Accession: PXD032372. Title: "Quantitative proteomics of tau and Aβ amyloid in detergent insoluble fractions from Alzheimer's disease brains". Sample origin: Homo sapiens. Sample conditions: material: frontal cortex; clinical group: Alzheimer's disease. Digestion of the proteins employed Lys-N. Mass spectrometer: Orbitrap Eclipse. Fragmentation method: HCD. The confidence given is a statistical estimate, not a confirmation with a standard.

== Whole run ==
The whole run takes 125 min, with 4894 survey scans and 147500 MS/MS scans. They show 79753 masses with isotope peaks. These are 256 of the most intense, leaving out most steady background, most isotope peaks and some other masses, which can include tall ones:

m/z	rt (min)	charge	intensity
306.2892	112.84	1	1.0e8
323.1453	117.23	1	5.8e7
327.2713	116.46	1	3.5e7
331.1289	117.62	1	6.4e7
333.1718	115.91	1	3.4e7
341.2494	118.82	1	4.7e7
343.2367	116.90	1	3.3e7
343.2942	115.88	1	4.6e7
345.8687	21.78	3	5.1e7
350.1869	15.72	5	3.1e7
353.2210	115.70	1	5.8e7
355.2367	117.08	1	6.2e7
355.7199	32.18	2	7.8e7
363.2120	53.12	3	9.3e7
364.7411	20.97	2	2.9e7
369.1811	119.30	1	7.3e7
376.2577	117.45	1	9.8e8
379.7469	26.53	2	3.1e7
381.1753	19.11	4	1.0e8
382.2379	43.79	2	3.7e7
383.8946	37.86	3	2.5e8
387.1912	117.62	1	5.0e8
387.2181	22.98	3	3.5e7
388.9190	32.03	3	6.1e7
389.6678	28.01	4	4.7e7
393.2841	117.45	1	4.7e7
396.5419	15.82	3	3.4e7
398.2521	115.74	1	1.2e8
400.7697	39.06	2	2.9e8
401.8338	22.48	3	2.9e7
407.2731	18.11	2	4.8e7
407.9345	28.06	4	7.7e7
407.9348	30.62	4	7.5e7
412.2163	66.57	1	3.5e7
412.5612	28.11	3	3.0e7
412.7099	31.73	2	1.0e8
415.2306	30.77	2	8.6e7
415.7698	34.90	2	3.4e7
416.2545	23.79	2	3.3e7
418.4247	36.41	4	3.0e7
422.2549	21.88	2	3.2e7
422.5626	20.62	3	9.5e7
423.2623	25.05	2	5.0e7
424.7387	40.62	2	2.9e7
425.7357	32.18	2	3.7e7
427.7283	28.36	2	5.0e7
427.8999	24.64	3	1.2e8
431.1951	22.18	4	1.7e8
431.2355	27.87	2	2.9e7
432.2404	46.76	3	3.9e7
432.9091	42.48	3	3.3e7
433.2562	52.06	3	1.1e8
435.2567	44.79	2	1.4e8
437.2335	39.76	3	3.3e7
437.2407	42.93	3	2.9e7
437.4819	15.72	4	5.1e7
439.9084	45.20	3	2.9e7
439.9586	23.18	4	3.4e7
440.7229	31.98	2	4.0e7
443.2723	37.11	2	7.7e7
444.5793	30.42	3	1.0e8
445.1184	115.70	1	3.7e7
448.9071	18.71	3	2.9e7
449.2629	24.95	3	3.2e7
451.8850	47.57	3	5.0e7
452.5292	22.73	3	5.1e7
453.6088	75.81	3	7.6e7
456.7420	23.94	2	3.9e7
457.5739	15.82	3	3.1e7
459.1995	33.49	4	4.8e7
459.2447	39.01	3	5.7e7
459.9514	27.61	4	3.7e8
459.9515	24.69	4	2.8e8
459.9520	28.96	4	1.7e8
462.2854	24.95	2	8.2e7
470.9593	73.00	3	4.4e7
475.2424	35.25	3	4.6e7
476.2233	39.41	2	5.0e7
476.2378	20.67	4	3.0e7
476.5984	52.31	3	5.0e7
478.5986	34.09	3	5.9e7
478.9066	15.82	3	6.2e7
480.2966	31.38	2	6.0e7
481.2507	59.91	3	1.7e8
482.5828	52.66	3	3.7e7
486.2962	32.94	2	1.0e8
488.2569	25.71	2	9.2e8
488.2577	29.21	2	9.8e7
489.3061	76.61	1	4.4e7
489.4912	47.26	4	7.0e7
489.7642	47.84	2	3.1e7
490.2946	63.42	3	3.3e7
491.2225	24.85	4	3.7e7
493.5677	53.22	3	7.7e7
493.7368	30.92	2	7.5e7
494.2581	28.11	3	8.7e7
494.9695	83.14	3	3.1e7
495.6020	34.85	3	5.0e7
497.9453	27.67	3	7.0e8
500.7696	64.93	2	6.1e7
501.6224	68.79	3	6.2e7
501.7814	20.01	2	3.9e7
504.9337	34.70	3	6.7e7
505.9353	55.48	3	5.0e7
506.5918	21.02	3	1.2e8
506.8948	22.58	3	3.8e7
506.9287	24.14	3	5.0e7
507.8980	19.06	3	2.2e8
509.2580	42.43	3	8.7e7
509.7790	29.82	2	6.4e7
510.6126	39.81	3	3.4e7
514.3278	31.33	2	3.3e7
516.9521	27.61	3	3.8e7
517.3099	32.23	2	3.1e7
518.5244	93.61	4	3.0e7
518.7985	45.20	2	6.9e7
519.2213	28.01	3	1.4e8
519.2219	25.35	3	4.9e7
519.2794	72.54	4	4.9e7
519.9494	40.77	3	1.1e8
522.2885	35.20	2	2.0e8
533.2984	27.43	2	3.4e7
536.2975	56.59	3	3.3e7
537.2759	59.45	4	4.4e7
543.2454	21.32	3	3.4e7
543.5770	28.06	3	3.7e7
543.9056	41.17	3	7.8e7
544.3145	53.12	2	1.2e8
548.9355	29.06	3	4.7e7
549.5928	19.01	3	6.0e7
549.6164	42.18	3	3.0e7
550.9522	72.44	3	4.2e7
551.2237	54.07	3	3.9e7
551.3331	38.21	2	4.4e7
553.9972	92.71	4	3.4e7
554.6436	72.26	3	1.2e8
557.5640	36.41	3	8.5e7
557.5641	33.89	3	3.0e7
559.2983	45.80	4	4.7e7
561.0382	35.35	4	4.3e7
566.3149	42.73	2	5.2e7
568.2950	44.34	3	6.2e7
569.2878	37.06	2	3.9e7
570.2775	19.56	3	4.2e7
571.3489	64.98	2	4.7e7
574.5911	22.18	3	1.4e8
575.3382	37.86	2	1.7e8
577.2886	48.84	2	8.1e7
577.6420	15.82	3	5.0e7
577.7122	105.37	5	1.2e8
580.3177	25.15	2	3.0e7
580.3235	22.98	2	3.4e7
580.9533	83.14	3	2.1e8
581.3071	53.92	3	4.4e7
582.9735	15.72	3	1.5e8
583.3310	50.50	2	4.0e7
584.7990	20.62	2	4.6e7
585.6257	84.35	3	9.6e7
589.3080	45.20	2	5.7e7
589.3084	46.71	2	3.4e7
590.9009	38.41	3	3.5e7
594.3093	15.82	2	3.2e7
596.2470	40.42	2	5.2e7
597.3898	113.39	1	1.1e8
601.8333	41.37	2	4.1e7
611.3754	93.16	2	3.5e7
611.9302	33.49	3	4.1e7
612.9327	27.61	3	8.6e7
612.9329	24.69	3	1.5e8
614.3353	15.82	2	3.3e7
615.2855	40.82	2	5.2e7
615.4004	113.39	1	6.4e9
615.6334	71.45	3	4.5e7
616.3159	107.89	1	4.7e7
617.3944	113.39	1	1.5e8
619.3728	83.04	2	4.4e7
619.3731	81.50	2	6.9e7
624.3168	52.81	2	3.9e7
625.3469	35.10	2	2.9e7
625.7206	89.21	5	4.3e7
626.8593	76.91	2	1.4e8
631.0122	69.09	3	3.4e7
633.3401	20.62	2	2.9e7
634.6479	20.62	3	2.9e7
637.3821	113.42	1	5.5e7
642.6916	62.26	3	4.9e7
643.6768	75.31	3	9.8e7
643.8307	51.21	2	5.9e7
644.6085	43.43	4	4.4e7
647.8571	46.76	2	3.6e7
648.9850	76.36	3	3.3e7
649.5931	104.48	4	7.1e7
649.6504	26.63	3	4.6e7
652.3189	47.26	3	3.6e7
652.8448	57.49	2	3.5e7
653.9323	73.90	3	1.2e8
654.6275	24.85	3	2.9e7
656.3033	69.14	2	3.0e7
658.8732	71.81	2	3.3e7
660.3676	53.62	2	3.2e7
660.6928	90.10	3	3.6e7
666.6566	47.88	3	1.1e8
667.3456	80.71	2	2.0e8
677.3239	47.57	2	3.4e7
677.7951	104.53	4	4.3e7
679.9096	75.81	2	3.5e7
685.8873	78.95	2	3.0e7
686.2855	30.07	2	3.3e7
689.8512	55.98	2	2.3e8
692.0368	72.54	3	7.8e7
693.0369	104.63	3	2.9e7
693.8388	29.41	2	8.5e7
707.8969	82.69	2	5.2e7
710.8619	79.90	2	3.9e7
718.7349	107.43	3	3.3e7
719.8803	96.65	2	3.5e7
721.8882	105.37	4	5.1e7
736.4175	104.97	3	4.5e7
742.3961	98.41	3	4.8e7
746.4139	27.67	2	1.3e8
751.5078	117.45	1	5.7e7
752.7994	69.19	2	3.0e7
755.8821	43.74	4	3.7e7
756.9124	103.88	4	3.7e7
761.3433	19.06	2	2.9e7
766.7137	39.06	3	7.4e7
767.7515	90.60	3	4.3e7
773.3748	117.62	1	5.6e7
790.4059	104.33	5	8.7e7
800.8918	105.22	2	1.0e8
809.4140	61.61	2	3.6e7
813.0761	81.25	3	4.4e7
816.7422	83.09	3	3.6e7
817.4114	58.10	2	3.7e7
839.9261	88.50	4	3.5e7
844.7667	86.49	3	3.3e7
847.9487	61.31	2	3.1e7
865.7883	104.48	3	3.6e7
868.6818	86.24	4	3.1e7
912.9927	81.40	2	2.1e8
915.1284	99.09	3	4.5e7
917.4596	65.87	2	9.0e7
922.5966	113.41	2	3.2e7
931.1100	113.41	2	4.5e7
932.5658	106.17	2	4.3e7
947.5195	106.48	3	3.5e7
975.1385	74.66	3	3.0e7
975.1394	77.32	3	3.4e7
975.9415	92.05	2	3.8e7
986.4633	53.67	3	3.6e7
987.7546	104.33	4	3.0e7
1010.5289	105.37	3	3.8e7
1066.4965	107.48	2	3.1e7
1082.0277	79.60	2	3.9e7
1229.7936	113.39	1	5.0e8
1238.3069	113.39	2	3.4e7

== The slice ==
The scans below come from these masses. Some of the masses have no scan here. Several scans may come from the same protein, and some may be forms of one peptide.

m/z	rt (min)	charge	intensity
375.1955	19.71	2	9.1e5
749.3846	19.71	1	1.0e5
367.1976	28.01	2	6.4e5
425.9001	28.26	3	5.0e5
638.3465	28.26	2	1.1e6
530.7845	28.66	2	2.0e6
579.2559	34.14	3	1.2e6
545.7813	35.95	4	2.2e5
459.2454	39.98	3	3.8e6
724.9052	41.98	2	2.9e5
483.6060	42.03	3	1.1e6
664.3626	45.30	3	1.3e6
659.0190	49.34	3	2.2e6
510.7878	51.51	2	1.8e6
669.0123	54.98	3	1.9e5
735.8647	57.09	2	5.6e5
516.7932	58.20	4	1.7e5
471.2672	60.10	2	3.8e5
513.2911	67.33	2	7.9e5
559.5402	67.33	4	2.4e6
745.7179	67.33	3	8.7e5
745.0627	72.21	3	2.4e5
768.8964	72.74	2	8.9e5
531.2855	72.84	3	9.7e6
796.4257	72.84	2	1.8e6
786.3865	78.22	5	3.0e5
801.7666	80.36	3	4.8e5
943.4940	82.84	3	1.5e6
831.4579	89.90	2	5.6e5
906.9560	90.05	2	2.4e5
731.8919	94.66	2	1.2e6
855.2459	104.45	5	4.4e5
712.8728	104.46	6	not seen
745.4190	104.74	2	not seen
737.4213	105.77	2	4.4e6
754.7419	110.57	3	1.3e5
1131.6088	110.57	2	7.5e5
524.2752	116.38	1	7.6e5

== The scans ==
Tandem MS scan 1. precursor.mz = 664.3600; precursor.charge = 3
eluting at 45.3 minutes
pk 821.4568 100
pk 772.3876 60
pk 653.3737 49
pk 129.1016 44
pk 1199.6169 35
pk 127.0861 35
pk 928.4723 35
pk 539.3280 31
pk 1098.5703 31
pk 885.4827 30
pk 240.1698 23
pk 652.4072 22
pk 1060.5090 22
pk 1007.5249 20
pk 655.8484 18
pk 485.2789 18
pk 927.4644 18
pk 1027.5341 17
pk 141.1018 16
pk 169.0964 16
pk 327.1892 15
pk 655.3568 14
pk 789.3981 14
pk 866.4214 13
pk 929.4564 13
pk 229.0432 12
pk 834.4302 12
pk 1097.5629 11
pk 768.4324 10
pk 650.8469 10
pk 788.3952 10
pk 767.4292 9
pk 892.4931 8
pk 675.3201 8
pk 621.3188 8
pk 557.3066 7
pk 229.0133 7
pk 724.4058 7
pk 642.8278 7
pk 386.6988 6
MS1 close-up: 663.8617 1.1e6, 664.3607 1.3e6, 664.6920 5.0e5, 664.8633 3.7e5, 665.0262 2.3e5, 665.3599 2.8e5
Ions assigned: none made
What it could be: no peptide assigned

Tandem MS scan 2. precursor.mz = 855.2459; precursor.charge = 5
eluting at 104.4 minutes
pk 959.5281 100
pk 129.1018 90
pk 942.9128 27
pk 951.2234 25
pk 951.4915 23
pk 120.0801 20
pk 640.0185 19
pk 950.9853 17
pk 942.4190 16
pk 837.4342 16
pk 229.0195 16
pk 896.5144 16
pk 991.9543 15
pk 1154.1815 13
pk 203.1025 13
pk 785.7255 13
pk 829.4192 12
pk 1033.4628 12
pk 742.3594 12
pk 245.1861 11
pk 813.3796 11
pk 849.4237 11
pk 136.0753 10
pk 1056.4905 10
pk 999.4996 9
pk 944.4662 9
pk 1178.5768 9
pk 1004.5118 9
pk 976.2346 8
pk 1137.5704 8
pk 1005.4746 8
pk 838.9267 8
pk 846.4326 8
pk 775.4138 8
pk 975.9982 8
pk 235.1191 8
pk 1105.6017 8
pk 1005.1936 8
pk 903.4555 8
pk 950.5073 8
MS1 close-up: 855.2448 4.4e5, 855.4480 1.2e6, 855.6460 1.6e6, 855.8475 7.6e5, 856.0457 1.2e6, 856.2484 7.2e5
Ions assigned:
  245.19 y2
  1105.60 y9
  785.73 y19 3+
  896.51 b8
  959.53 b18 2+
  640.02 b18 3+
  950.51 b18-H2O 2+
  120.08 immonium F
What it could be:
  KLNQALLDLHALGSARTDPHLC(cam)DFLETHFLDEEVKLI: 0.60
From: Ferritin light chain (FTL, P02792), if the peptide is right

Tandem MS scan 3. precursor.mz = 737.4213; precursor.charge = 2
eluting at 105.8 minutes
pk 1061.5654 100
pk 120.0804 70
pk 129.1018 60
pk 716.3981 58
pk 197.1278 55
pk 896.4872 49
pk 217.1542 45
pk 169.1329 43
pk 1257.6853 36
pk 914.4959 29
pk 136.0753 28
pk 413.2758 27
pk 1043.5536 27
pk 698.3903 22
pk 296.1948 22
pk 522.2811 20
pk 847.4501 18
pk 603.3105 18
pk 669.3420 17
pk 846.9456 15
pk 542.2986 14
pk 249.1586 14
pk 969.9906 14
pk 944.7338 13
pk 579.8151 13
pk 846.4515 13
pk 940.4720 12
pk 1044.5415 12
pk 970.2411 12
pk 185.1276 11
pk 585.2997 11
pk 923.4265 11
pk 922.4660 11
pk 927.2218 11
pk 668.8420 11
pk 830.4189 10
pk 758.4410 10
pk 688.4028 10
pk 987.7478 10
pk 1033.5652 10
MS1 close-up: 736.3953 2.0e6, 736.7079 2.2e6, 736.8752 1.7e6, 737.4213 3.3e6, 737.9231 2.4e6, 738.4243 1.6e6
Ions assigned:
  217.15 y2
  413.28 y4
  758.44 y7
  603.31 b5
  716.40 b6
  914.50 b8
  1061.57 b9
  579.82 b10 2+
  1257.69 b11
  585.30 b5-H2O
  698.39 b6-H2O
  896.49 b8-H2O
  1043.55 b9-H2O
  1044.54 b9-NH3
  522.28 b9-H2O 2+
  688.40 a6
  1033.57 a9
  169.13 internal PV-CO
  197.13 internal PV
  296.19 internal PVV
  542.30 internal PTFPV
  120.08 immonium F
What it could be:
  KEMLTLPTFPVVV: 0.99
From: Synapsin-2 (SYN2, Q92777)

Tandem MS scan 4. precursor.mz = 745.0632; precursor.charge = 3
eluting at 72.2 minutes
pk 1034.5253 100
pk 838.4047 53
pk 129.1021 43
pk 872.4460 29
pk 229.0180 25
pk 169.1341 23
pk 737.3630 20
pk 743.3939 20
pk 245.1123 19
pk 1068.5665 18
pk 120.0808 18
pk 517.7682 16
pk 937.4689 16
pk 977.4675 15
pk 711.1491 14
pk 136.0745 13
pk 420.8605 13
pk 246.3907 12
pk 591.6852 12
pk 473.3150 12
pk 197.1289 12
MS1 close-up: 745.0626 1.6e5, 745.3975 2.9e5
Ions assigned:
  737.36 y6
  838.40 y7
  937.47 y8
  1034.53 y9
  517.77 y9 2+
  743.39 b7
  872.45 b8
  1068.57 b10-H2O
  169.13 internal PV-CO
  197.13 internal PV
  120.08 immonium F
What it could be:
  KLATQSNEITIPVTFESRAQ: 0.90
From: Heat shock protein beta-1 (HSPB1, P04792)

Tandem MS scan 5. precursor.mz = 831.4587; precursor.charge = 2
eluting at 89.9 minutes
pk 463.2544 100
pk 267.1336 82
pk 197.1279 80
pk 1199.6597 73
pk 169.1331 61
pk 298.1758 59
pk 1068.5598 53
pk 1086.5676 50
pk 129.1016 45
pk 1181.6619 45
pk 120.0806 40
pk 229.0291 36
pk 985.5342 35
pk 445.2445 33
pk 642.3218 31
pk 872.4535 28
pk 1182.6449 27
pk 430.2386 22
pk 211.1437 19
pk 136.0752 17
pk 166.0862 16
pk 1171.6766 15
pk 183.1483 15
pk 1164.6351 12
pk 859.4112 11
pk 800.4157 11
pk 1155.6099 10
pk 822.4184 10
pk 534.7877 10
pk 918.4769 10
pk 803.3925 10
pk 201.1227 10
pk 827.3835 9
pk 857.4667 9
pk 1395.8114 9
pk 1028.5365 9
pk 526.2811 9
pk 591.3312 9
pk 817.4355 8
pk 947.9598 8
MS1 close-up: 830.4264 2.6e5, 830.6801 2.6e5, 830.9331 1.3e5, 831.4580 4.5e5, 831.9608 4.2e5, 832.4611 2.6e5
Relative to scan 4, the neutral mass is about 571.26 Da lighter. The peaks in common include that scan's b8. Shifted by that mass: that scan's y7 to 267.13 (y2 here), y9 to 463.25 (y4 here).
Ions assigned:
  166.09 y1
  267.13 y2
  463.25 y4
  872.45 b8
  985.53 b9
  1086.57 b10
  1199.66 b11
  445.24 y4-H2O
  1068.56 b10-H2O
  534.79 b10-H2O 2+
  1181.66 b11-H2O
  1182.64 b11-NH3
  591.33 b11-H2O 2+
  169.13 internal PV-CO
  183.15 internal IP-CO
  197.13 internal PV
  201.12 internal VT
  211.14 internal IP
  298.18 internal PVT
  120.08 immonium F
What it could be:
  KLATQSNEITIPVTF: 0.90
From: Heat shock protein beta-1 (HSPB1, P04792)

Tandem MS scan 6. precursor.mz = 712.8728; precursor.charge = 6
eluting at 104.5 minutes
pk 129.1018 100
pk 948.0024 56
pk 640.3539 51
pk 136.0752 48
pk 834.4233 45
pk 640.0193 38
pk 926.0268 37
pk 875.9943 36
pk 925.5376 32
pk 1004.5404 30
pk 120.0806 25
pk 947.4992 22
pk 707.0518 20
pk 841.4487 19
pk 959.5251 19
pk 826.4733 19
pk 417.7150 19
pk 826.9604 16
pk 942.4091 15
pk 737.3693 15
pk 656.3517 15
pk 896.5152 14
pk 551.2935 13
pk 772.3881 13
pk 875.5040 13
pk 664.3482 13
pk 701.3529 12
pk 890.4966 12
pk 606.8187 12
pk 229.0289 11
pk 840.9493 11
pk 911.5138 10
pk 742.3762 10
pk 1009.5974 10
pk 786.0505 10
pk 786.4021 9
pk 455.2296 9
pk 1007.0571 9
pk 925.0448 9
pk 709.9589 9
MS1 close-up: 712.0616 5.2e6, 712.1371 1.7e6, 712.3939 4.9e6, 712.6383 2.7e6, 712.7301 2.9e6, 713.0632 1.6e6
Ions assigned:
  896.52 b8
  1009.60 b9
  959.53 b18 2+
  640.02 b18 3+
  120.08 immonium F
  640.35 b18 3+ isotope
What it could be:
  KLNQALLDLHALGSARTDPHLC(cam)DFLETHFLDEEVKLI: 0.60
From: Ferritin light chain (FTL, P02792), if the peptide is right

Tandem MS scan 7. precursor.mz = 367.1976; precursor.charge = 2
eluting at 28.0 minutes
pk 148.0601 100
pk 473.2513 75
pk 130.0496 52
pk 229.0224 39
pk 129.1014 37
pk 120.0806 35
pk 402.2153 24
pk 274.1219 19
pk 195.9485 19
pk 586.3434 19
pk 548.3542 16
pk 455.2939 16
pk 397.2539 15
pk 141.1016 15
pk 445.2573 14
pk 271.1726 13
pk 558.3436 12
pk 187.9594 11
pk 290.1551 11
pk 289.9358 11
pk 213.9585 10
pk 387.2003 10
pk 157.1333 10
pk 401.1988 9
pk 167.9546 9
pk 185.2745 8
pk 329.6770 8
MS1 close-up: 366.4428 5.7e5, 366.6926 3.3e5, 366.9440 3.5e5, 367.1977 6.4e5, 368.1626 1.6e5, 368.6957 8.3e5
Ions assigned:
  148.06 y1
  271.17 b3
  402.22 b4
  473.25 b5
  586.34 b6
  130.05 y1-H2O
  445.26 a5
  558.34 a6
  274.12 internal AAM
What it could be:
  KAAMALE: 0.95
From: Ferritin light chain (FTL, P02792)

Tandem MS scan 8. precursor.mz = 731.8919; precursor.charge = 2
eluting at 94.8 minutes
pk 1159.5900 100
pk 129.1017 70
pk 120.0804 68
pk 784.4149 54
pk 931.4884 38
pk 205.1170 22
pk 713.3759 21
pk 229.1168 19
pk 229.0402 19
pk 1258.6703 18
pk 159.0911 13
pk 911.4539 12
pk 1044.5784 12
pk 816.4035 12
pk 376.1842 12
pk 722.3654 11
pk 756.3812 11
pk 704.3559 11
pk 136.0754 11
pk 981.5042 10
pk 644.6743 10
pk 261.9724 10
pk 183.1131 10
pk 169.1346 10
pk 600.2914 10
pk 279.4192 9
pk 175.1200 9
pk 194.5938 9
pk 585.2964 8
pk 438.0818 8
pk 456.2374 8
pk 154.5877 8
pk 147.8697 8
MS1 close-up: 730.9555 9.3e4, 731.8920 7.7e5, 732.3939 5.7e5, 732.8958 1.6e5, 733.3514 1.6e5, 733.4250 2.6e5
Ions assigned:
  205.12 y2
  600.29 b5
  713.38 b6
  784.41 b7
  931.49 b8
  1044.58 b9
  1159.59 b10
  1258.67 b11
  229.12 internal EV
  376.18 internal FLD
  120.08 immonium F
What it could be:
  KEVQDLAFLDVVS: 0.99
From: Rap1 GTPase-GDP dissociation stimulator 1 (RAP1GDS1, P52306)

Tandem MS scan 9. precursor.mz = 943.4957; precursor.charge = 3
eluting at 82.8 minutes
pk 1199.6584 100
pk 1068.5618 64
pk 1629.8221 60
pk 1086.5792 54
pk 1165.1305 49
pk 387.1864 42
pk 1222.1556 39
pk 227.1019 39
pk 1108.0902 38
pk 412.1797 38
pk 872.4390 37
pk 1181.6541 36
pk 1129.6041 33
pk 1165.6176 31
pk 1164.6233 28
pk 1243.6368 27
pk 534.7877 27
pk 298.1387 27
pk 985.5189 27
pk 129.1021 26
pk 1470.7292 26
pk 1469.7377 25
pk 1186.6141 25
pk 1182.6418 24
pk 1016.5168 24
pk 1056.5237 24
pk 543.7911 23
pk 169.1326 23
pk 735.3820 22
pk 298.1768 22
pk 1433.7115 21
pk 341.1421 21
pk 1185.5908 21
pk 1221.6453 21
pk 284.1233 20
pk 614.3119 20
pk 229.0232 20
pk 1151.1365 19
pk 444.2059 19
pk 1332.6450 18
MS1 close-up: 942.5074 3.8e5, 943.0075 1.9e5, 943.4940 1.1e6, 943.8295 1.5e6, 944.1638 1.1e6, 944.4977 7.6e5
Relative to scan 4, the neutral mass is about 595.30 Da heavier. The peaks in common include scan 4's b8. Shifted by that mass: scan 4's y6 to 1332.65 (y13 here), y7 to 1433.71 (y14 here), y9 to 1629.82 (y16 here).
Ions assigned:
  387.19 y4
  444.21 y5
  614.31 y7
  1056.52 y11
  1185.59 y12
  1332.65 y13
  1433.71 y14
  1629.82 y16
  872.44 b8
  985.52 b9
  1086.58 b10
  543.79 b10 2+
  1199.66 b11
  1108.09 b20 2+
  1164.62 b21 2+
  1221.65 b23 2+
  1068.56 b10-H2O
  534.79 b10-H2O 2+
  1181.65 b11-H2O
  1182.64 b11-NH3
  227.10 internal PE
  284.12 internal GPE
  298.14 internal PEA
  298.18 internal PVT
  341.14 internal GGPE
  1165.13 b21 2+ isotope
  1222.16 b23 2+ isotope
What it could be:
  KLATQSNEITIPVTFESRAQLGGPEAA: 0.90
From: Heat shock protein beta-1 (HSPB1, P04792)

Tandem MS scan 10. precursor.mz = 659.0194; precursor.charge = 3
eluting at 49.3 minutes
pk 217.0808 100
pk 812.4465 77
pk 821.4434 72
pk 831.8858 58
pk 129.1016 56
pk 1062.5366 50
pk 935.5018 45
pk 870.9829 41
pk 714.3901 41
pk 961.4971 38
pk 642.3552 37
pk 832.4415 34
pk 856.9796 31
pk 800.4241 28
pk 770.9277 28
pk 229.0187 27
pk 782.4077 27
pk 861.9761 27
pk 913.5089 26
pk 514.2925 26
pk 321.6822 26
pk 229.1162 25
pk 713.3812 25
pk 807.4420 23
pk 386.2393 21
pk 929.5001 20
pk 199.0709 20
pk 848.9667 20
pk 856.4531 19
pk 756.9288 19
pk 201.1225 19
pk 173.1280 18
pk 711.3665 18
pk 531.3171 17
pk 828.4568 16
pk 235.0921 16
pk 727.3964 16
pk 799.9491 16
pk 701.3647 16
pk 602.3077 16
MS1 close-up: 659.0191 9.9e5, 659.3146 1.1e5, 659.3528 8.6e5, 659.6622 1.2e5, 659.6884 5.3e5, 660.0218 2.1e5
Ions assigned:
  235.09 y2
  832.44 y7
  961.50 y8
  1062.54 y9
  386.24 b4
  514.29 b5
  642.36 b6
  321.68 b6 2+
  713.38 b7
  800.42 b8
  913.51 b9
  714.39 b13 2+
  770.93 b14 2+
  821.44 b15 2+
  870.98 b16 2+
  935.50 b17 2+
  217.08 y2-H2O
  782.41 b8-H2O
  812.45 b15-H2O 2+
  861.98 b16-H2O 2+
  173.13 internal SL-CO
  201.12 internal SL
  229.12 internal VE
What it could be:
  KSVAQQASLTEQRLTVES: 0.99
From: Rap1 GTPase-GDP dissociation stimulator 1 (RAP1GDS1, P52306)

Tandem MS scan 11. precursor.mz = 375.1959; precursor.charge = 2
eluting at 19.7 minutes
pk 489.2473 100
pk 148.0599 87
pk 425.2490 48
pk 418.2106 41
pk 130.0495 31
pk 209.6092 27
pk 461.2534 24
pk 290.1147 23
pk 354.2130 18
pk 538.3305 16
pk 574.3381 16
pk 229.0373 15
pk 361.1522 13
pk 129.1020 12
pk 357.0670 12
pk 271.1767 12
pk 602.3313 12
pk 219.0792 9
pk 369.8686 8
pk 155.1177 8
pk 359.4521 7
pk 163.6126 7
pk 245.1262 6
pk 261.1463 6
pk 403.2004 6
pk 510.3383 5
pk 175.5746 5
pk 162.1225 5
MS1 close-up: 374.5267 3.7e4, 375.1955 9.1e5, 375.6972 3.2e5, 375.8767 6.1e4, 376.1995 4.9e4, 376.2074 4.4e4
Relative to scan 7, this peptide measures about 16.00 Da heavier. Recurring here: that scan's b3 and y1. Moved by the same mass: that scan's b4 to 418.21, b5 to 489.25, b6 to 602.33.
Ions assigned:
  148.06 y1
  261.15 y2
  271.18 b3
  418.21 b4
  209.61 b4 2+
  489.25 b5
  245.13 b5 2+
  602.33 b6
  130.05 y1-H2O
  354.21 b4-CH4SO
  425.25 b5-CH4SO
  538.33 b6-CH4SO
  461.25 a5
  574.34 a6
  219.08 internal AM(ox)
  290.11 internal AAM(ox)
  361.15 internal AAM(ox)A
  403.20 internal AM(ox)AL
What it could be:
  KAAM(ox)ALE: 0.98
From: Ferritin light chain (FTL, P02792)

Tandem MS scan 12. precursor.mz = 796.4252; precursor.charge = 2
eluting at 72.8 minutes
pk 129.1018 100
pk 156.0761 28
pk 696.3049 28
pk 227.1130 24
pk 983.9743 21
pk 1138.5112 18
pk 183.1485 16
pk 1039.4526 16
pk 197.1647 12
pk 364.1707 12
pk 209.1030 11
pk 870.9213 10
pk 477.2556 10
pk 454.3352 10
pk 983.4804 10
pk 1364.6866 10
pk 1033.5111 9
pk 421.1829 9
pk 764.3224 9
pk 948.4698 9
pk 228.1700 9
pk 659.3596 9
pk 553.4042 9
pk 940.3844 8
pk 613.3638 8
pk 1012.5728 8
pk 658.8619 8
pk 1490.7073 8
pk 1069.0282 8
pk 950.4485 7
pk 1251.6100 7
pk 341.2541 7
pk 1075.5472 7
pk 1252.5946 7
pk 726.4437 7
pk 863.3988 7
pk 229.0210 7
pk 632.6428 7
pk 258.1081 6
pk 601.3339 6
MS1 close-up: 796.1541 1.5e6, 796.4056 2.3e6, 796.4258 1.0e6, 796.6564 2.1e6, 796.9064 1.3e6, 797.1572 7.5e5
Ions assigned:
  696.30 y6
  940.38 y8
  1039.45 y9
  1138.51 y10
  1251.61 y11
  1364.69 y12
  228.17 b2
  341.25 b3
  454.34 b4
  553.40 b5
  658.86 b12 2+
  421.18 internal PHAD
  659.36 b12 2+ isotope
What it could be:
  KVLLVVDEPHADWA: 0.99
From: Synapsin-2 (SYN2, Q92777)

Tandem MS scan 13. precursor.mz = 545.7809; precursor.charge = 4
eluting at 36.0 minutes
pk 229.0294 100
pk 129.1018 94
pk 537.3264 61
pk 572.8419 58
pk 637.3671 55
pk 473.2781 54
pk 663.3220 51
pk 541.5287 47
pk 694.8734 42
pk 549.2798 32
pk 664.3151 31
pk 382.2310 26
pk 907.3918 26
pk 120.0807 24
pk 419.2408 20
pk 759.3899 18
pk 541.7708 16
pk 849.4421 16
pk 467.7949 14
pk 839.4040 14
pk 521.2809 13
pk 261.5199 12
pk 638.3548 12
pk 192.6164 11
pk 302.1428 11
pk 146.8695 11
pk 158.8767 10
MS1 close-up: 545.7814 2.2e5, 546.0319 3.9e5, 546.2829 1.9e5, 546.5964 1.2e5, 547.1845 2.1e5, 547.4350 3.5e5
Ions assigned:
  473.28 y8 2+
  537.33 y9 2+
  572.84 y10 2+
  382.23 y10 3+
  637.37 y11 2+
  694.87 y12 2+
  549.28 b5
  663.32 b6
  907.39 b8
  521.28 a5
  541.53 prec-NH3 4+
  120.08 immonium F
What it could be:
  FRSSANEDEAKAETIRSLR: 0.90
From: Synapsin-2 (SYN2, Q92777)

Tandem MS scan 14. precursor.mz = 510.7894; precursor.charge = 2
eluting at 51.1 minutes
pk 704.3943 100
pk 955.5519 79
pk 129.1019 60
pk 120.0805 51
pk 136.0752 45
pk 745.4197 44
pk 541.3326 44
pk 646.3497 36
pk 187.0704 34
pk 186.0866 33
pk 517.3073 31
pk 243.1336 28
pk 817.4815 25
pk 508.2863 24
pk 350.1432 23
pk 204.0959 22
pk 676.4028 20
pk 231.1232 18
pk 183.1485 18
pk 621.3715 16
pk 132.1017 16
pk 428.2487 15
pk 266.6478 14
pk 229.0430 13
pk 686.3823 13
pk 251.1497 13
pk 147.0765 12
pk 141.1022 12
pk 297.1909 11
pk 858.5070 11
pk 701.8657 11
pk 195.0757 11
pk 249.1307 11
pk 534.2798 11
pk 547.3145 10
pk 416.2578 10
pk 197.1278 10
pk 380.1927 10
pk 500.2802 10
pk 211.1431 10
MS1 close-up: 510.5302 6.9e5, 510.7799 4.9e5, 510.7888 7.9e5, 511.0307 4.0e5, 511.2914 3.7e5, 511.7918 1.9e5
Ions assigned:
  204.10 y2
  428.25 b4
  541.33 b5
  704.39 b6
  817.48 b7
  186.09 y2-H2O
  187.07 y2-NH3
  686.38 b6-H2O
  676.40 a6
  136.08 immonium Y
What it could be:
  KAVEIYIQG: 0.90
From: Voltage-dependent calcium channel subunit alpha-2/delta-1 (CACNA2D1, P54289)
Looks chimeric with: KHLEINPDHPIVETLRQ (4+), giving y1 147.08, y3 416.26, b4 508.29, y4 517.31, b5 621.37, y5 646.35, y6 745.42, y7 858.51, y8 955.55

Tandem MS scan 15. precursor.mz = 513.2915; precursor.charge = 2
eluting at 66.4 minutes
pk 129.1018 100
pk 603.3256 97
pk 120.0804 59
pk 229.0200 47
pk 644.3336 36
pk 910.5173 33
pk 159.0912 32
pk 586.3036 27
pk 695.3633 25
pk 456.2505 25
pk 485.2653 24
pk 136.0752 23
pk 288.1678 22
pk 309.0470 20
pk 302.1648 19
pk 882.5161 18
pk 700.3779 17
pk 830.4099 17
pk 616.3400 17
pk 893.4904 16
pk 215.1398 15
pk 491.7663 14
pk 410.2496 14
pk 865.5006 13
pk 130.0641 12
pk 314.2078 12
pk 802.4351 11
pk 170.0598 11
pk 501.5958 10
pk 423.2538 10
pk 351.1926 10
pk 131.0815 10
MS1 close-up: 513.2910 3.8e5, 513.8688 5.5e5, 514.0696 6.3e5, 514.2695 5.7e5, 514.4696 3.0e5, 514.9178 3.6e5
Ions assigned:
  423.25 y4
  456.25 b4
  603.33 b5
  302.16 b5 2+
  700.38 b6
  910.52 b8
  586.30 b5-NH3
  893.49 b8-NH3
  882.52 a8
  120.08 immonium F
What it could be:
  KVNNFPPLP: 0.99
From: Secretory carrier-associated membrane protein 5 (SCAMP5, Q8TAC9)

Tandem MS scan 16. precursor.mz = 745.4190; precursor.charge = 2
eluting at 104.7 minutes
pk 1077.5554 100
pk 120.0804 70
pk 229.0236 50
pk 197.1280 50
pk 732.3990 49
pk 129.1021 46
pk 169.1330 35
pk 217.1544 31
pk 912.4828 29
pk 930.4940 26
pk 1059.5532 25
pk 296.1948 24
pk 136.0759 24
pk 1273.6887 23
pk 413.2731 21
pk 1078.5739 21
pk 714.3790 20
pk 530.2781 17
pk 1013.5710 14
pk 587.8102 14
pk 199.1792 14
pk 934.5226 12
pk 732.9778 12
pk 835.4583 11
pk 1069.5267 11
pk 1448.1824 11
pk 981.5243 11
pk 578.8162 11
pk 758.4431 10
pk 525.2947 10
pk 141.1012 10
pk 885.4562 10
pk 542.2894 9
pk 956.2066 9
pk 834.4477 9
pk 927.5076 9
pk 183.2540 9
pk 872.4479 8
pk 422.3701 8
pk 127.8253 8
Compared with scan 3, this peptide measures about 16.00 Da heavier. The peaks in common include scan 3's y2, y4 and y7. Shifted by that mass, divided by the ion's charge: that scan's b6 to 732.40, b8 to 930.49, b9 to 1077.56, b10 2+ to 587.81, b11 to 1273.69.
Ions assigned:
  217.15 y2
  413.27 y4
  758.44 y7
  732.40 b6
  930.49 b8
  1077.56 b9
  587.81 b10 2+
  1273.69 b11
  714.38 b6-H2O
  912.48 b8-H2O
  1013.57 b9-CH4SO
  1059.55 b9-H2O
  530.28 b9-H2O 2+
  578.82 b10-H2O 2+
  169.13 internal PV-CO
  197.13 internal PV
  296.19 internal PVV
  120.08 immonium F
What it could be:
  KEM(ox)LTLPTFPVVV: 0.90
From: Synapsin-2 (SYN2, Q92777)

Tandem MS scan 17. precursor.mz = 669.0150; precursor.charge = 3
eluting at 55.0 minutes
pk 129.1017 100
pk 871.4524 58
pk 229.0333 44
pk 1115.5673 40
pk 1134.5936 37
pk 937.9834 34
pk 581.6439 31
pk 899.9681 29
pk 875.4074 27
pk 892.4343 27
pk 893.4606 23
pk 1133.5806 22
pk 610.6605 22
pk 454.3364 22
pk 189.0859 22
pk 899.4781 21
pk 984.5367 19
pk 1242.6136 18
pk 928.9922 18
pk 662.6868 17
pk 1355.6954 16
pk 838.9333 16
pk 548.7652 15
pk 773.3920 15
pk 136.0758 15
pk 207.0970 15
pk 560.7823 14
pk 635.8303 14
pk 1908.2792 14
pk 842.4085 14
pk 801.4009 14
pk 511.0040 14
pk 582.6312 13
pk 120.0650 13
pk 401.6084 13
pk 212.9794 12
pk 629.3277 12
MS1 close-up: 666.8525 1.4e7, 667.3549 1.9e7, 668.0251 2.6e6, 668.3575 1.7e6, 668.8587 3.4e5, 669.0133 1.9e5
Ions assigned:
  120.07 y1
  207.10 y2
  892.43 y8
  1133.58 y10
  871.45 b8
  984.54 b9
  899.48 b16 2+
  189.09 y2-H2O
  773.39 y7-H2O
  875.41 y8-NH3
  1115.57 y10-H2O
  662.69 prec-H2O 3+
  1134.59 y10 isotope
What it could be:
  KISELEGNLQTLRNSNST selected as M+1: 0.90
From: Neurabin-2 (PPP1R9B, Q96SB3)

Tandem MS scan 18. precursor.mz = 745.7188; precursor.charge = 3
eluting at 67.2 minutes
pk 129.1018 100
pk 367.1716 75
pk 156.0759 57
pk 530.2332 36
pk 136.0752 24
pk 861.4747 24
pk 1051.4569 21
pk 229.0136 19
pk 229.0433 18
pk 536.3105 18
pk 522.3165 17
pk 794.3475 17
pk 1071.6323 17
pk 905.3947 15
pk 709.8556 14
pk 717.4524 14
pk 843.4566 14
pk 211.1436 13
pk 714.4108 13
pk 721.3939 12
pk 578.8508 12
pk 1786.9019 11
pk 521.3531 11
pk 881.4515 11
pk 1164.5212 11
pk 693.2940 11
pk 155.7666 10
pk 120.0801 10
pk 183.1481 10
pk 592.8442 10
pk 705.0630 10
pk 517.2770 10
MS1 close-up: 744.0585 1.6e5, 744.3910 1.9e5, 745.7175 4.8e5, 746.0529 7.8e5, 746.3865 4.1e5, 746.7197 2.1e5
Ions assigned:
  156.08 y1
  367.17 y3
  530.23 y4
  693.29 y5
  794.35 y6
  1051.46 y8
  1164.52 y9
  714.41 b7
  861.47 b8
  1071.63 b10
  536.31 b10 2+
  592.84 b11 2+
  721.39 b13 2+
  905.39 y7-NH3
  843.46 b8-H2O
  183.15 internal PL-CO
  211.14 internal PL
  120.08 immonium F
  136.08 immonium Y
What it could be:
  KTLGGEKFPLIEQTYYPNH: 0.99
From: Synapsin-2 (SYN2, Q92777)

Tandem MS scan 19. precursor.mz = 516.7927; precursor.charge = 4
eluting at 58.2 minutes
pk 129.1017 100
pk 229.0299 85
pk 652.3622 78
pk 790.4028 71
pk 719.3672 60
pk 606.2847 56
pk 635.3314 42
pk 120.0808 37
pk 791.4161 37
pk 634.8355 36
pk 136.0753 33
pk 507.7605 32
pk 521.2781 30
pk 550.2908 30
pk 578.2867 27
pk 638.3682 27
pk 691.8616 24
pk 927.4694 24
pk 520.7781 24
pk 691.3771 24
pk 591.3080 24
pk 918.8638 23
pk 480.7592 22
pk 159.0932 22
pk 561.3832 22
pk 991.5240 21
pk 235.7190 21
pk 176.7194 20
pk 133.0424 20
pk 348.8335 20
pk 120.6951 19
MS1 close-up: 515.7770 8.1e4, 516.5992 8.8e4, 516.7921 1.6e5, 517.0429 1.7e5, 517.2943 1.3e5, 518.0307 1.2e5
Ions assigned:
  606.28 y6
  719.37 y7
  790.40 y8
  927.47 y9
  520.78 y10 2+
  578.29 y11 2+
  634.84 y12 2+
  691.38 y13 2+
  129.10 b2 2+
  521.28 y10 2+ isotope
  635.33 y12 2+ isotope
What it could be:
  KKLNQALLDLHALGSARTD: 0.99
From: Ferritin light chain (FTL, P02792)

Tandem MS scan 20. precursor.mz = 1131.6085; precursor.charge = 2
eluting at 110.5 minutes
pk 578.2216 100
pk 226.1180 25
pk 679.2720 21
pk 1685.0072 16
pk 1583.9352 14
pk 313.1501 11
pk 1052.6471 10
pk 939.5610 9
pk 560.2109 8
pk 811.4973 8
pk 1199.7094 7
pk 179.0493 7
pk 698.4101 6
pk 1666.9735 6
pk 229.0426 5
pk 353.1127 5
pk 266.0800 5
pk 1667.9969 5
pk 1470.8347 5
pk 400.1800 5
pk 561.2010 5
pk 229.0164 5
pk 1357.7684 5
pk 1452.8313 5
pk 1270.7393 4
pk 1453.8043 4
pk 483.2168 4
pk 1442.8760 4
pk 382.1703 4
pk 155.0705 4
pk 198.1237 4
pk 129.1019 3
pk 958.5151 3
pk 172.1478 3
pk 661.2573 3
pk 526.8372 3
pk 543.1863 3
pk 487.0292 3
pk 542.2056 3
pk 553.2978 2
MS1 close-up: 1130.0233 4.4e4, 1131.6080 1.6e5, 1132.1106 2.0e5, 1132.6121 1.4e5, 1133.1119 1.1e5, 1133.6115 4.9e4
Ions assigned:
  179.05 y1
  266.08 y2
  353.11 y3
  578.22 y5
  679.27 y6
  698.41 b7
  811.50 b8
  939.56 b9
  1052.65 b10
  526.84 b10 2+
  1199.71 b11
  1270.74 b12
  1357.77 b13
  1583.94 b15
  1685.01 b16
  560.21 y5-H2O
  561.20 y5-NH3
  661.26 y6-H2O
  1452.83 b14-H2O
  1666.97 b16-H2O
  1668.00 b16-NH3
  198.12 internal PQ-CO
  226.12 internal PQ
  313.15 internal PQS
  400.18 internal PQSS
What it could be:
  KIQASGILQLFASLLTPQSSC(cam): 0.99
From: Rap1 GTPase-GDP dissociation stimulator 1 (RAP1GDS1, P52306)

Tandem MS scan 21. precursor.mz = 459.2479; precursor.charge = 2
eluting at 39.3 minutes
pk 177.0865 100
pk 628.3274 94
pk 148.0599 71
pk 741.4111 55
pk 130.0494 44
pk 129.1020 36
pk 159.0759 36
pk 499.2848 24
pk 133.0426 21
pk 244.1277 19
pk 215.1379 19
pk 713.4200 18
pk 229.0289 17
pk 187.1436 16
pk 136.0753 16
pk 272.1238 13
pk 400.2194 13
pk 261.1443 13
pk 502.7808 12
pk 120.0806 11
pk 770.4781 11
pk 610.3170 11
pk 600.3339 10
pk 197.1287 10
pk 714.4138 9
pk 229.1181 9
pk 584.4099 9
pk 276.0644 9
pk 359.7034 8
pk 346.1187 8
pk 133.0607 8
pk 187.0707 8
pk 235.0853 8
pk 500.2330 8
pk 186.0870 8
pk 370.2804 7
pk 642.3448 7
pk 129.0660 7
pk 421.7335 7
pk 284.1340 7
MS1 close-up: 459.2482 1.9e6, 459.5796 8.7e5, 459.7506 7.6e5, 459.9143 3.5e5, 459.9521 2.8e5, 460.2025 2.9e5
Ions assigned:
  177.09 y2
  244.13 b2
  400.22 b4
  499.28 b5
  628.33 b6
  741.41 b7
  421.73 b8 2+
  159.08 y2-H2O
  610.32 b6-H2O
  600.33 a6
  713.42 a7
  187.14 internal IT-CO
  197.13 internal IT-H2O
  215.14 internal IT
  229.12 internal VE
  272.12 internal DGV
What it could be:
  KDGVVEITG: 0.95
From: Heat shock protein beta-1 (HSPB1, P04792)

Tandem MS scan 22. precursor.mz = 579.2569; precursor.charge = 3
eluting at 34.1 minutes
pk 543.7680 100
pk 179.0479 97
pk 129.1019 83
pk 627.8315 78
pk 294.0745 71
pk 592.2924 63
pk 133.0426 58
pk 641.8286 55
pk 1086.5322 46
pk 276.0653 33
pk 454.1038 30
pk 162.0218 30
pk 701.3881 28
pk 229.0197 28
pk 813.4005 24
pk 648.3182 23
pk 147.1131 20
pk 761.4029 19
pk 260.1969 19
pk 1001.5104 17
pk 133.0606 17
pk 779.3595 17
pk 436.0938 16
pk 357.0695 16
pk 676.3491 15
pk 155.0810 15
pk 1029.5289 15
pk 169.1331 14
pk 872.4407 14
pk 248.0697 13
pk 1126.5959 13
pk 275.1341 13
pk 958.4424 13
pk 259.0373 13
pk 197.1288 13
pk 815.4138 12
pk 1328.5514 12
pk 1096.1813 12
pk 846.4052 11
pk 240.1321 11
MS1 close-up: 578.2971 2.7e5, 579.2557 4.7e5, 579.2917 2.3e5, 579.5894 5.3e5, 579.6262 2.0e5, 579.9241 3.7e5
Ions assigned:
  179.05 y1
  294.07 y2
  454.10 y3
  701.39 b6
  1086.53 b10
  543.77 b10 2+
  592.29 b11 2+
  641.83 b12 2+
  779.36 b14 2+
  276.07 y2-H2O
  436.09 y3-H2O
  155.08 internal GP
  169.13 internal PV-CO
  197.13 internal PV
  133.04 immonium C(cam)
What it could be:
  KTSIRDPC(cam)AGPVC(cam)DC(cam): 0.99
From: Voltage-dependent calcium channel subunit alpha-2/delta-1 (CACNA2D1, P54289)

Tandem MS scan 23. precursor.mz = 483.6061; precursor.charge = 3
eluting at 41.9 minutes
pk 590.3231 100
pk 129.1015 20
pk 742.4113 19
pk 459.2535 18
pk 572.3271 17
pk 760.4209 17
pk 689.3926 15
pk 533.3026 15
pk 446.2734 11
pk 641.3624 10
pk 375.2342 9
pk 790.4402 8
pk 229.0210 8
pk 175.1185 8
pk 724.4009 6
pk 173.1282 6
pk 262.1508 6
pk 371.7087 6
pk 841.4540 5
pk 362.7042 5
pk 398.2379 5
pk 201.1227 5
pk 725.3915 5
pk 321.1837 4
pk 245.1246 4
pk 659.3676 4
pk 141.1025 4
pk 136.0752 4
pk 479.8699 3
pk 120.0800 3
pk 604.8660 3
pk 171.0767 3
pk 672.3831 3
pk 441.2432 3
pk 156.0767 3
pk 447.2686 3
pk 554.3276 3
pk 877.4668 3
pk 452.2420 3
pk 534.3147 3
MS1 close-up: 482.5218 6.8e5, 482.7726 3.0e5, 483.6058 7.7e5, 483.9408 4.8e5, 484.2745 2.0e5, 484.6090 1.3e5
Ions assigned:
  175.12 y1
  262.15 y2
  375.23 y3
  446.27 y4
  533.30 y5
  590.32 y6
  689.39 y7
  790.44 y8
  877.47 y9
  459.25 b5
  659.37 b7
  760.42 b8
  245.12 y2-NH3
  441.24 b5-H2O
  554.33 b6-H2O
  641.36 b7-H2O
  321.18 b7-H2O 2+
  742.41 b8-H2O
  371.71 b8-H2O 2+
  173.13 internal LS-CO
  201.12 internal LS
What it could be:
  KTSAALSTVGSAISR: 0.99
From: Tumor protein D54 (TPD52L2, O43399)

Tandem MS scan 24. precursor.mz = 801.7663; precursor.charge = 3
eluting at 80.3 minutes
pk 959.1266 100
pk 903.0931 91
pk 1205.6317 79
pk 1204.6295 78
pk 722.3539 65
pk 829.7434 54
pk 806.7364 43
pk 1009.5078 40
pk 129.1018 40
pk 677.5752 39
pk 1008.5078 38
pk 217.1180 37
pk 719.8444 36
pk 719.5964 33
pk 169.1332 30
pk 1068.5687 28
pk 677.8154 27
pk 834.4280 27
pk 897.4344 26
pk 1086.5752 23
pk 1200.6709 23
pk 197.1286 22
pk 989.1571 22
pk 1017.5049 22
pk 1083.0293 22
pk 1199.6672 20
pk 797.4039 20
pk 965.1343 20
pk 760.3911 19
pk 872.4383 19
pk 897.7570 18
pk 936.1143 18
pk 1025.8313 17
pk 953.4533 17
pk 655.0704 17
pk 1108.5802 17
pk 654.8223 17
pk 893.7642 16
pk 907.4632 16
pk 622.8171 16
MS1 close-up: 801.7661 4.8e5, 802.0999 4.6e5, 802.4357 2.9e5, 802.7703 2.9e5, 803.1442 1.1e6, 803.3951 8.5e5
Against scan 4, this peptide measures about 170.11 Da heavier. Recurring here: that scan's b8. Moved by the same mass: that scan's y6 to 907.46 (y8 here), y7 to 1008.51 (y9 here), y9 to 1204.63 (y11 here).
Ions assigned:
  760.39 y7
  907.46 y8
  1008.51 y9
  1204.63 y11
  872.44 b8
  1086.58 b10
  1199.67 b11
  1068.57 b10-H2O
  1009.51 y9 isotope
  1200.67 b11 isotope
  1205.63 y11 isotope
What it could be:
  KLATQSNEITIPVTFESRAQLG: 0.90
From: Heat shock protein beta-1 (HSPB1, P04792)

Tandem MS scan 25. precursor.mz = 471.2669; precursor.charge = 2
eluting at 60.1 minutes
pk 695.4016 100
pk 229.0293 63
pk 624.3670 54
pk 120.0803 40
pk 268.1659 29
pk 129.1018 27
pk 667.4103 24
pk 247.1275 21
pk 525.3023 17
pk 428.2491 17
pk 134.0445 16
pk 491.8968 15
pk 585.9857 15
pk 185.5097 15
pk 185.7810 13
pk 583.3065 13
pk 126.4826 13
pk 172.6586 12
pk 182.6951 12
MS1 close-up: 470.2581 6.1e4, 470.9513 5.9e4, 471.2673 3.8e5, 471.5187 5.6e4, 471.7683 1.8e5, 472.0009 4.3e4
Ions assigned:
  134.04 y1
  247.13 y2
  428.25 b4
  525.30 b5
  624.37 b6
  695.40 b7
  667.41 a7
  268.17 internal GLP
What it could be:
  KEGLPVALD: 0.99
From: RNA transcription, translation and transport factor protein (RTRAF, Q9Y224)

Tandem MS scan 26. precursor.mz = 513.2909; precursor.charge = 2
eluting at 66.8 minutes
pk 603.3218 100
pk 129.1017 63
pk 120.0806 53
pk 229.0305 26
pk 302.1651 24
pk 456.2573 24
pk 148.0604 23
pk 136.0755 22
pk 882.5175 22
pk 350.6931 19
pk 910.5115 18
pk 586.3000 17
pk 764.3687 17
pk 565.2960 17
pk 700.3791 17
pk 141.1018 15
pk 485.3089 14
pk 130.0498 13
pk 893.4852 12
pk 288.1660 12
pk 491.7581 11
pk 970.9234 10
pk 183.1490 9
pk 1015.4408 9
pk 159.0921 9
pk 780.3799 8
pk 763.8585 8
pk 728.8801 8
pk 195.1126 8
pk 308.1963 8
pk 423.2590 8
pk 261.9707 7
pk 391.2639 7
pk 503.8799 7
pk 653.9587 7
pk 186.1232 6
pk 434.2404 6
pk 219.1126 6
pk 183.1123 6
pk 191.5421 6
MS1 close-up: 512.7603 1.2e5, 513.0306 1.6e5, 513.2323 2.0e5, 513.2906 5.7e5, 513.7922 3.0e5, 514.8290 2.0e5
The same precursor as scan 15 and at about the same time. Recurring here: scan 15's b4, b5, b5 2+, b6, b8 and y4.
Ions assigned:
  423.26 y4
  456.26 b4
  603.32 b5
  302.17 b5 2+
  700.38 b6
  350.69 b6 2+
  910.51 b8
  308.20 y3-H2O
  586.30 b5-NH3
  893.49 b8-NH3
  882.52 a8
  195.11 internal PP
  120.08 immonium F
What it could be:
  KVNNFPPLP: 0.99
From: Secretory carrier-associated membrane protein 5 (SCAMP5, Q8TAC9)

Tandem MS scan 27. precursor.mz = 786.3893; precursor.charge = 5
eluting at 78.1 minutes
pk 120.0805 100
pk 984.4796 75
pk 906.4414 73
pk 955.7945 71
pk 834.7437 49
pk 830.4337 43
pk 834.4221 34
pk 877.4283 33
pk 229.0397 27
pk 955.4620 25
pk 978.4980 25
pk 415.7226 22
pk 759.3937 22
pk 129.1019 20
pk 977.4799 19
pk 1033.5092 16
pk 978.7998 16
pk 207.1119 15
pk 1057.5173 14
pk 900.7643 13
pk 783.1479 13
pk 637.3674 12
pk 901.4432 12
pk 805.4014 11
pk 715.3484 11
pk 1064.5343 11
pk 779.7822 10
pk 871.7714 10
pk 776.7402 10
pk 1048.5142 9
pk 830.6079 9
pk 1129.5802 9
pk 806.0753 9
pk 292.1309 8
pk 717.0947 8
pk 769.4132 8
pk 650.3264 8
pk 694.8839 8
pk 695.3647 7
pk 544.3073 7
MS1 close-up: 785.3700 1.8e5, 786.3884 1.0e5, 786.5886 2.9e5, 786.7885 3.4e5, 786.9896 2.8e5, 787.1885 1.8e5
Ions assigned:
  637.37 y11 2+
  694.88 y12 2+
  805.40 y21 3+
  834.42 y22 3+
  877.43 y23 3+
  906.44 y24 3+
  955.46 y25 3+
  984.48 y26 3+
  1033.51 y27 3+
  544.31 b5
  759.39 b7
  830.43 b8
  415.72 b8 2+
  1064.53 b10
  207.11 b4-H2O 2+
  120.08 immonium F
  955.79 y25 3+ isotope
What it could be:
  KSQSLTNAFSFSESSFFRSSANEDEAKAETIRSLR: 0.90
From: Synapsin-2 (SYN2, Q92777)

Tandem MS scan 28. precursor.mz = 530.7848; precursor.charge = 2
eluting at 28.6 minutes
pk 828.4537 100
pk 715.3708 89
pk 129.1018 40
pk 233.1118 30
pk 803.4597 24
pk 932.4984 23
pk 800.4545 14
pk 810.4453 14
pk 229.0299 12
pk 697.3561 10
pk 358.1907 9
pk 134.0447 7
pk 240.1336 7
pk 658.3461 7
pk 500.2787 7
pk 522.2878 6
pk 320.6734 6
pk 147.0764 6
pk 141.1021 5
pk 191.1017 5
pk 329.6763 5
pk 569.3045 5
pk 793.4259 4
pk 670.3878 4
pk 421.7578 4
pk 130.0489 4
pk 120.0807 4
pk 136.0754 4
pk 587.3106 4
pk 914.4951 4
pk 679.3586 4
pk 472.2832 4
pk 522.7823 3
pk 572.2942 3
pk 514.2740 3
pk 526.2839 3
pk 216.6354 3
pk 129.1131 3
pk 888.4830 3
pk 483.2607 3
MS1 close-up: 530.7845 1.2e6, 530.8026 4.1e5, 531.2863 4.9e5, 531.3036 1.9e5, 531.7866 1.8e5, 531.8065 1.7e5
Ions assigned:
  134.04 y1
  233.11 y2
  500.28 b5
  587.31 b6
  658.35 b7
  329.68 b7 2+
  715.37 b8
  358.19 b8 2+
  828.45 b9
  240.13 b2-NH3
  483.26 b5-NH3
  569.30 b6-H2O
  320.67 b7-H2O 2+
  697.36 b8-H2O
  810.45 b9-H2O
  472.28 a5
  800.45 a9
What it could be:
  KQTAASAGLVD: 0.99
From: Synapsin-2 (SYN2, Q92777)

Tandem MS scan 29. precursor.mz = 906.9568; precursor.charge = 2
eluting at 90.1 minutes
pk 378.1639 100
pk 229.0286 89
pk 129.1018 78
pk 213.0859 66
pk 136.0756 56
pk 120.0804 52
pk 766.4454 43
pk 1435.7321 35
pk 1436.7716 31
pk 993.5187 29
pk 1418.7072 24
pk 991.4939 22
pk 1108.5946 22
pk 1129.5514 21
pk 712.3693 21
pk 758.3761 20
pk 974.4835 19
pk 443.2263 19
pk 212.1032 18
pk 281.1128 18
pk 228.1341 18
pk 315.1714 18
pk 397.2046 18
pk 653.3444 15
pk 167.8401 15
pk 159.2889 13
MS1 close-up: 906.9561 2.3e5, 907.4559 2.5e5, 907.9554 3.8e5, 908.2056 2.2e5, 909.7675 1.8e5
Ions assigned:
  281.11 y2
  378.16 y3
  443.23 b4
  766.45 b7
  1108.59 b10
  1435.73 b13
  1418.71 b13-NH3
  120.08 immonium F
What it could be:
  KNAEPLINLDVNNPDF: 0.90
From: RNA transcription, translation and transport factor protein (RTRAF, Q9Y224)

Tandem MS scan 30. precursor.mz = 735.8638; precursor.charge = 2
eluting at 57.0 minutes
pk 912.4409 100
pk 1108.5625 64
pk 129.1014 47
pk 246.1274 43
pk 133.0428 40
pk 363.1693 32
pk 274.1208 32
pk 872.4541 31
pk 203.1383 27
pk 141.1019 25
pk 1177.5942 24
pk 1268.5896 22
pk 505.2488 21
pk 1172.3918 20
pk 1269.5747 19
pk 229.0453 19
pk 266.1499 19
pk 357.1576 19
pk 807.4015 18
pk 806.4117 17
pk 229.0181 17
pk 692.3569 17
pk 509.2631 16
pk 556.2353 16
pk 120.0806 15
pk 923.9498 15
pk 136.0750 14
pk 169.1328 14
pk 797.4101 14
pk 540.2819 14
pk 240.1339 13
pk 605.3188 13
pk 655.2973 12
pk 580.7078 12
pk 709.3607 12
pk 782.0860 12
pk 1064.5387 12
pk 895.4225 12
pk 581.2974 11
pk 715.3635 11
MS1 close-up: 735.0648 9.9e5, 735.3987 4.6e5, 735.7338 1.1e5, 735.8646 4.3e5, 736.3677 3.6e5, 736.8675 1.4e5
Ions assigned:
  203.14 y2
  363.17 y3
  797.41 b8
  912.44 b9
  505.25 b10 2+
  1108.56 b11
  1268.59 b12
  240.13 b2-H2O
  895.42 b9-NH3
  357.16 internal PVC(cam)
  133.04 immonium C(cam)
What it could be:
  KEVGPTNADPVC(cam)LA: 0.90
From: Ceruloplasmin (CP, P00450)

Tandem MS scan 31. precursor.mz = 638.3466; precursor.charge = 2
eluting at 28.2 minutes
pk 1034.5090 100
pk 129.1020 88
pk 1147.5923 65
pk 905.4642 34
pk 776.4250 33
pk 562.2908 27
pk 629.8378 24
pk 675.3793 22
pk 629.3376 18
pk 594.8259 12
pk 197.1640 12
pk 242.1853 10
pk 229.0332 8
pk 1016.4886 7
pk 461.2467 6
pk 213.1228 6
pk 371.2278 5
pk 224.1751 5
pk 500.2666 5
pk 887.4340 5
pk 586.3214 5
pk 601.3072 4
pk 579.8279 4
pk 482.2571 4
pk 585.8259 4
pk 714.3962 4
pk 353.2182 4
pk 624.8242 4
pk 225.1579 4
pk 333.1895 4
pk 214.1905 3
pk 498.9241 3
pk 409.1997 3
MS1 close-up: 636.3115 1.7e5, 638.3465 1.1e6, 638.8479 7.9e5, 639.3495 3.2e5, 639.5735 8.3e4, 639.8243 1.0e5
Ions assigned:
  333.19 y3
  461.25 y4
  562.29 y5
  675.38 y6
  776.43 y7
  905.46 y8
  1034.51 y9
  1147.59 y10
  242.19 b2
  371.23 b3
  500.27 b4
  601.31 b5
  714.40 b6
  585.83 b10 2+
  1016.49 y9-H2O
  224.18 b2-H2O
  225.16 b2-NH3
  353.22 b3-H2O
  482.26 b4-H2O
  214.19 a2
  629.34 prec-H2O 2+
  629.84 prec-NH3 2+
What it could be:
  KLEETITQARS: 0.99
From: a variant or close relative of Voltage-dependent calcium channel subunit alpha-2/delta-1 (CACNA2D1, P54289)

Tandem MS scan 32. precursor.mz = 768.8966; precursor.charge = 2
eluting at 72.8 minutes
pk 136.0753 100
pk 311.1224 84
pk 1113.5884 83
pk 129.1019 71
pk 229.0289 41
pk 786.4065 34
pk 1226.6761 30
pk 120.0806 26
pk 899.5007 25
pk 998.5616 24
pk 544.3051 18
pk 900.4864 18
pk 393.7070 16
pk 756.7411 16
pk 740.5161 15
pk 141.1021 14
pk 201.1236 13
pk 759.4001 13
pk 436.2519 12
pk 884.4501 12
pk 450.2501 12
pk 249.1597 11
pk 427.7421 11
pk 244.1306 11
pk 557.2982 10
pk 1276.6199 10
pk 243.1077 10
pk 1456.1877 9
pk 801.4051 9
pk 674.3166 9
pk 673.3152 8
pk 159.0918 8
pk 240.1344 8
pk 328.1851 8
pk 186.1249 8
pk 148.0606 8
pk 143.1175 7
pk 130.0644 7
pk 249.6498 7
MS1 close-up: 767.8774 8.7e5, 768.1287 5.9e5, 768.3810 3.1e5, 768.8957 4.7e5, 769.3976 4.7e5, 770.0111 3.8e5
Ions assigned:
  148.06 y1
  311.12 y2
  544.31 b6
  786.41 b8
  393.71 b8 2+
  899.50 b9
  450.25 b9 2+
  998.56 b10
  1113.59 b11
  557.30 b11 2+
  1226.68 b12
  243.11 internal NQ
  244.13 internal SGV
  328.19 internal LVD
  136.08 immonium Y
What it could be:
  KTASGVNQLVDIYE: 0.99
From: Voltage-dependent calcium channel subunit alpha-2/delta-1 (CACNA2D1, P54289)

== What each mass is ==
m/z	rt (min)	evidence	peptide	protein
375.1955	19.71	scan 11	KAAM(ox)ALE	FTL
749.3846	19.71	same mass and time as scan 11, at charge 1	KAAM(ox)ALE	FTL
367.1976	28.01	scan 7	KAAMALE	FTL
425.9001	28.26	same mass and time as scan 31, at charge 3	KLEETITQARS	a variant or close relative of CACNA2D1
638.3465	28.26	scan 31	KLEETITQARS	a variant or close relative of CACNA2D1
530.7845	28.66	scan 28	KQTAASAGLVD	SYN2
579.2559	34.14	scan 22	KTSIRDPC(cam)AGPVC(cam)DC(cam)	CACNA2D1
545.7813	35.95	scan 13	FRSSANEDEAKAETIRSLR	SYN2
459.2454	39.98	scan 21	KDGVVEITG	HSPB1
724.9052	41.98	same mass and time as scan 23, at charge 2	KTSAALSTVGSAISR	TPD52L2
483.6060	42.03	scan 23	KTSAALSTVGSAISR	TPD52L2
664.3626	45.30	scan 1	unassigned	-
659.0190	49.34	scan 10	KSVAQQASLTEQRLTVES	RAP1GDS1
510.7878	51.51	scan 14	KAVEIYIQG	CACNA2D1
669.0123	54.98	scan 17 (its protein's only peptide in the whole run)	KISELEGNLQTLRNSNST selected as M+1	PPP1R9B (rests on one peptide)
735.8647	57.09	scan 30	KEVGPTNADPVC(cam)LA	CP
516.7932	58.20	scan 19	KKLNQALLDLHALGSARTD	FTL
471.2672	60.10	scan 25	KEGLPVALD	RTRAF
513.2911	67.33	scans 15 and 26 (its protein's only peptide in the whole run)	KVNNFPPLP	SCAMP5 (rests on one peptide)
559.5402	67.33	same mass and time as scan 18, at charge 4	KTLGGEKFPLIEQTYYPNH	SYN2
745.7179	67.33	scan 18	KTLGGEKFPLIEQTYYPNH	SYN2
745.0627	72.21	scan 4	KLATQSNEITIPVTFESRAQ	HSPB1
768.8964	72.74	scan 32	KTASGVNQLVDIYE	CACNA2D1
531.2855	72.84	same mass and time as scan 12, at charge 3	KVLLVVDEPHADWA	SYN2
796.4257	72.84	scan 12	KVLLVVDEPHADWA	SYN2
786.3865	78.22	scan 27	KSQSLTNAFSFSESSFFRSSANEDEAKAETIRSLR	SYN2
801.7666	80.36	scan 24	KLATQSNEITIPVTFESRAQLG	HSPB1
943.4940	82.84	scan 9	KLATQSNEITIPVTFESRAQLGGPEAA	HSPB1
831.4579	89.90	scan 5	KLATQSNEITIPVTF	HSPB1
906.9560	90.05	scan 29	KNAEPLINLDVNNPDF	RTRAF
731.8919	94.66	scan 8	KEVQDLAFLDVVS	RAP1GDS1
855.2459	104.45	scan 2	KLNQALLDLHALGSARTDPHLC(cam)DFLETHFLDEEVKLI (uncertain)	FTL, if the peptide is right
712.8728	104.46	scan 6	KLNQALLDLHALGSARTDPHLC(cam)DFLETHFLDEEVKLI (uncertain)	FTL, if the peptide is right
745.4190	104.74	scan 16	KEM(ox)LTLPTFPVVV	SYN2
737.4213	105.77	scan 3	KEMLTLPTFPVVV	SYN2
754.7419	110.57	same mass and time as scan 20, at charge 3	KIQASGILQLFASLLTPQSSC(cam)	RAP1GDS1
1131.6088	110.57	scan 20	KIQASGILQLFASLLTPQSSC(cam)	RAP1GDS1
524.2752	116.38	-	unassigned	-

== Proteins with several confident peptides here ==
- Scans 3, 12, 13, 16, 18, 27 and 28: 6 peptides of Synapsin-2 (SYN2, Q92777). These scans cover residues 91-101, 114-127, 237-268 and 539-573 of its 582 residues.
- Scans 4, 5, 9, 21 and 24: 5 peptides of Heat shock protein beta-1 (HSPB1, P04792). These scans cover residues 114-122 and 171-197 of its 205 residues.
- Scans 7, 11 and 19: 2 peptides of Ferritin light chain (FTL, P02792). These scans cover residues 98-123 of its 175 residues. Scans 2 and 6 may belong here too.
- Scans 8, 10 and 20: 3 peptides of Rap1 GTPase-GDP dissociation stimulator 1 (RAP1GDS1, P52306). These scans cover residues 44-64, 570-582 and 590-607 of its 607 residues.
- Scans 14, 22, 31 and 32: 4 peptides of Voltage-dependent calcium channel subunit alpha-2/delta-1 (CACNA2D1, P54289) or of its close relatives.
- Scans 25 and 29: 2 peptides of RNA transcription, translation and transport factor protein (RTRAF, Q9Y224). These scans cover residues 115-130 and 176-184 of its 244 residues.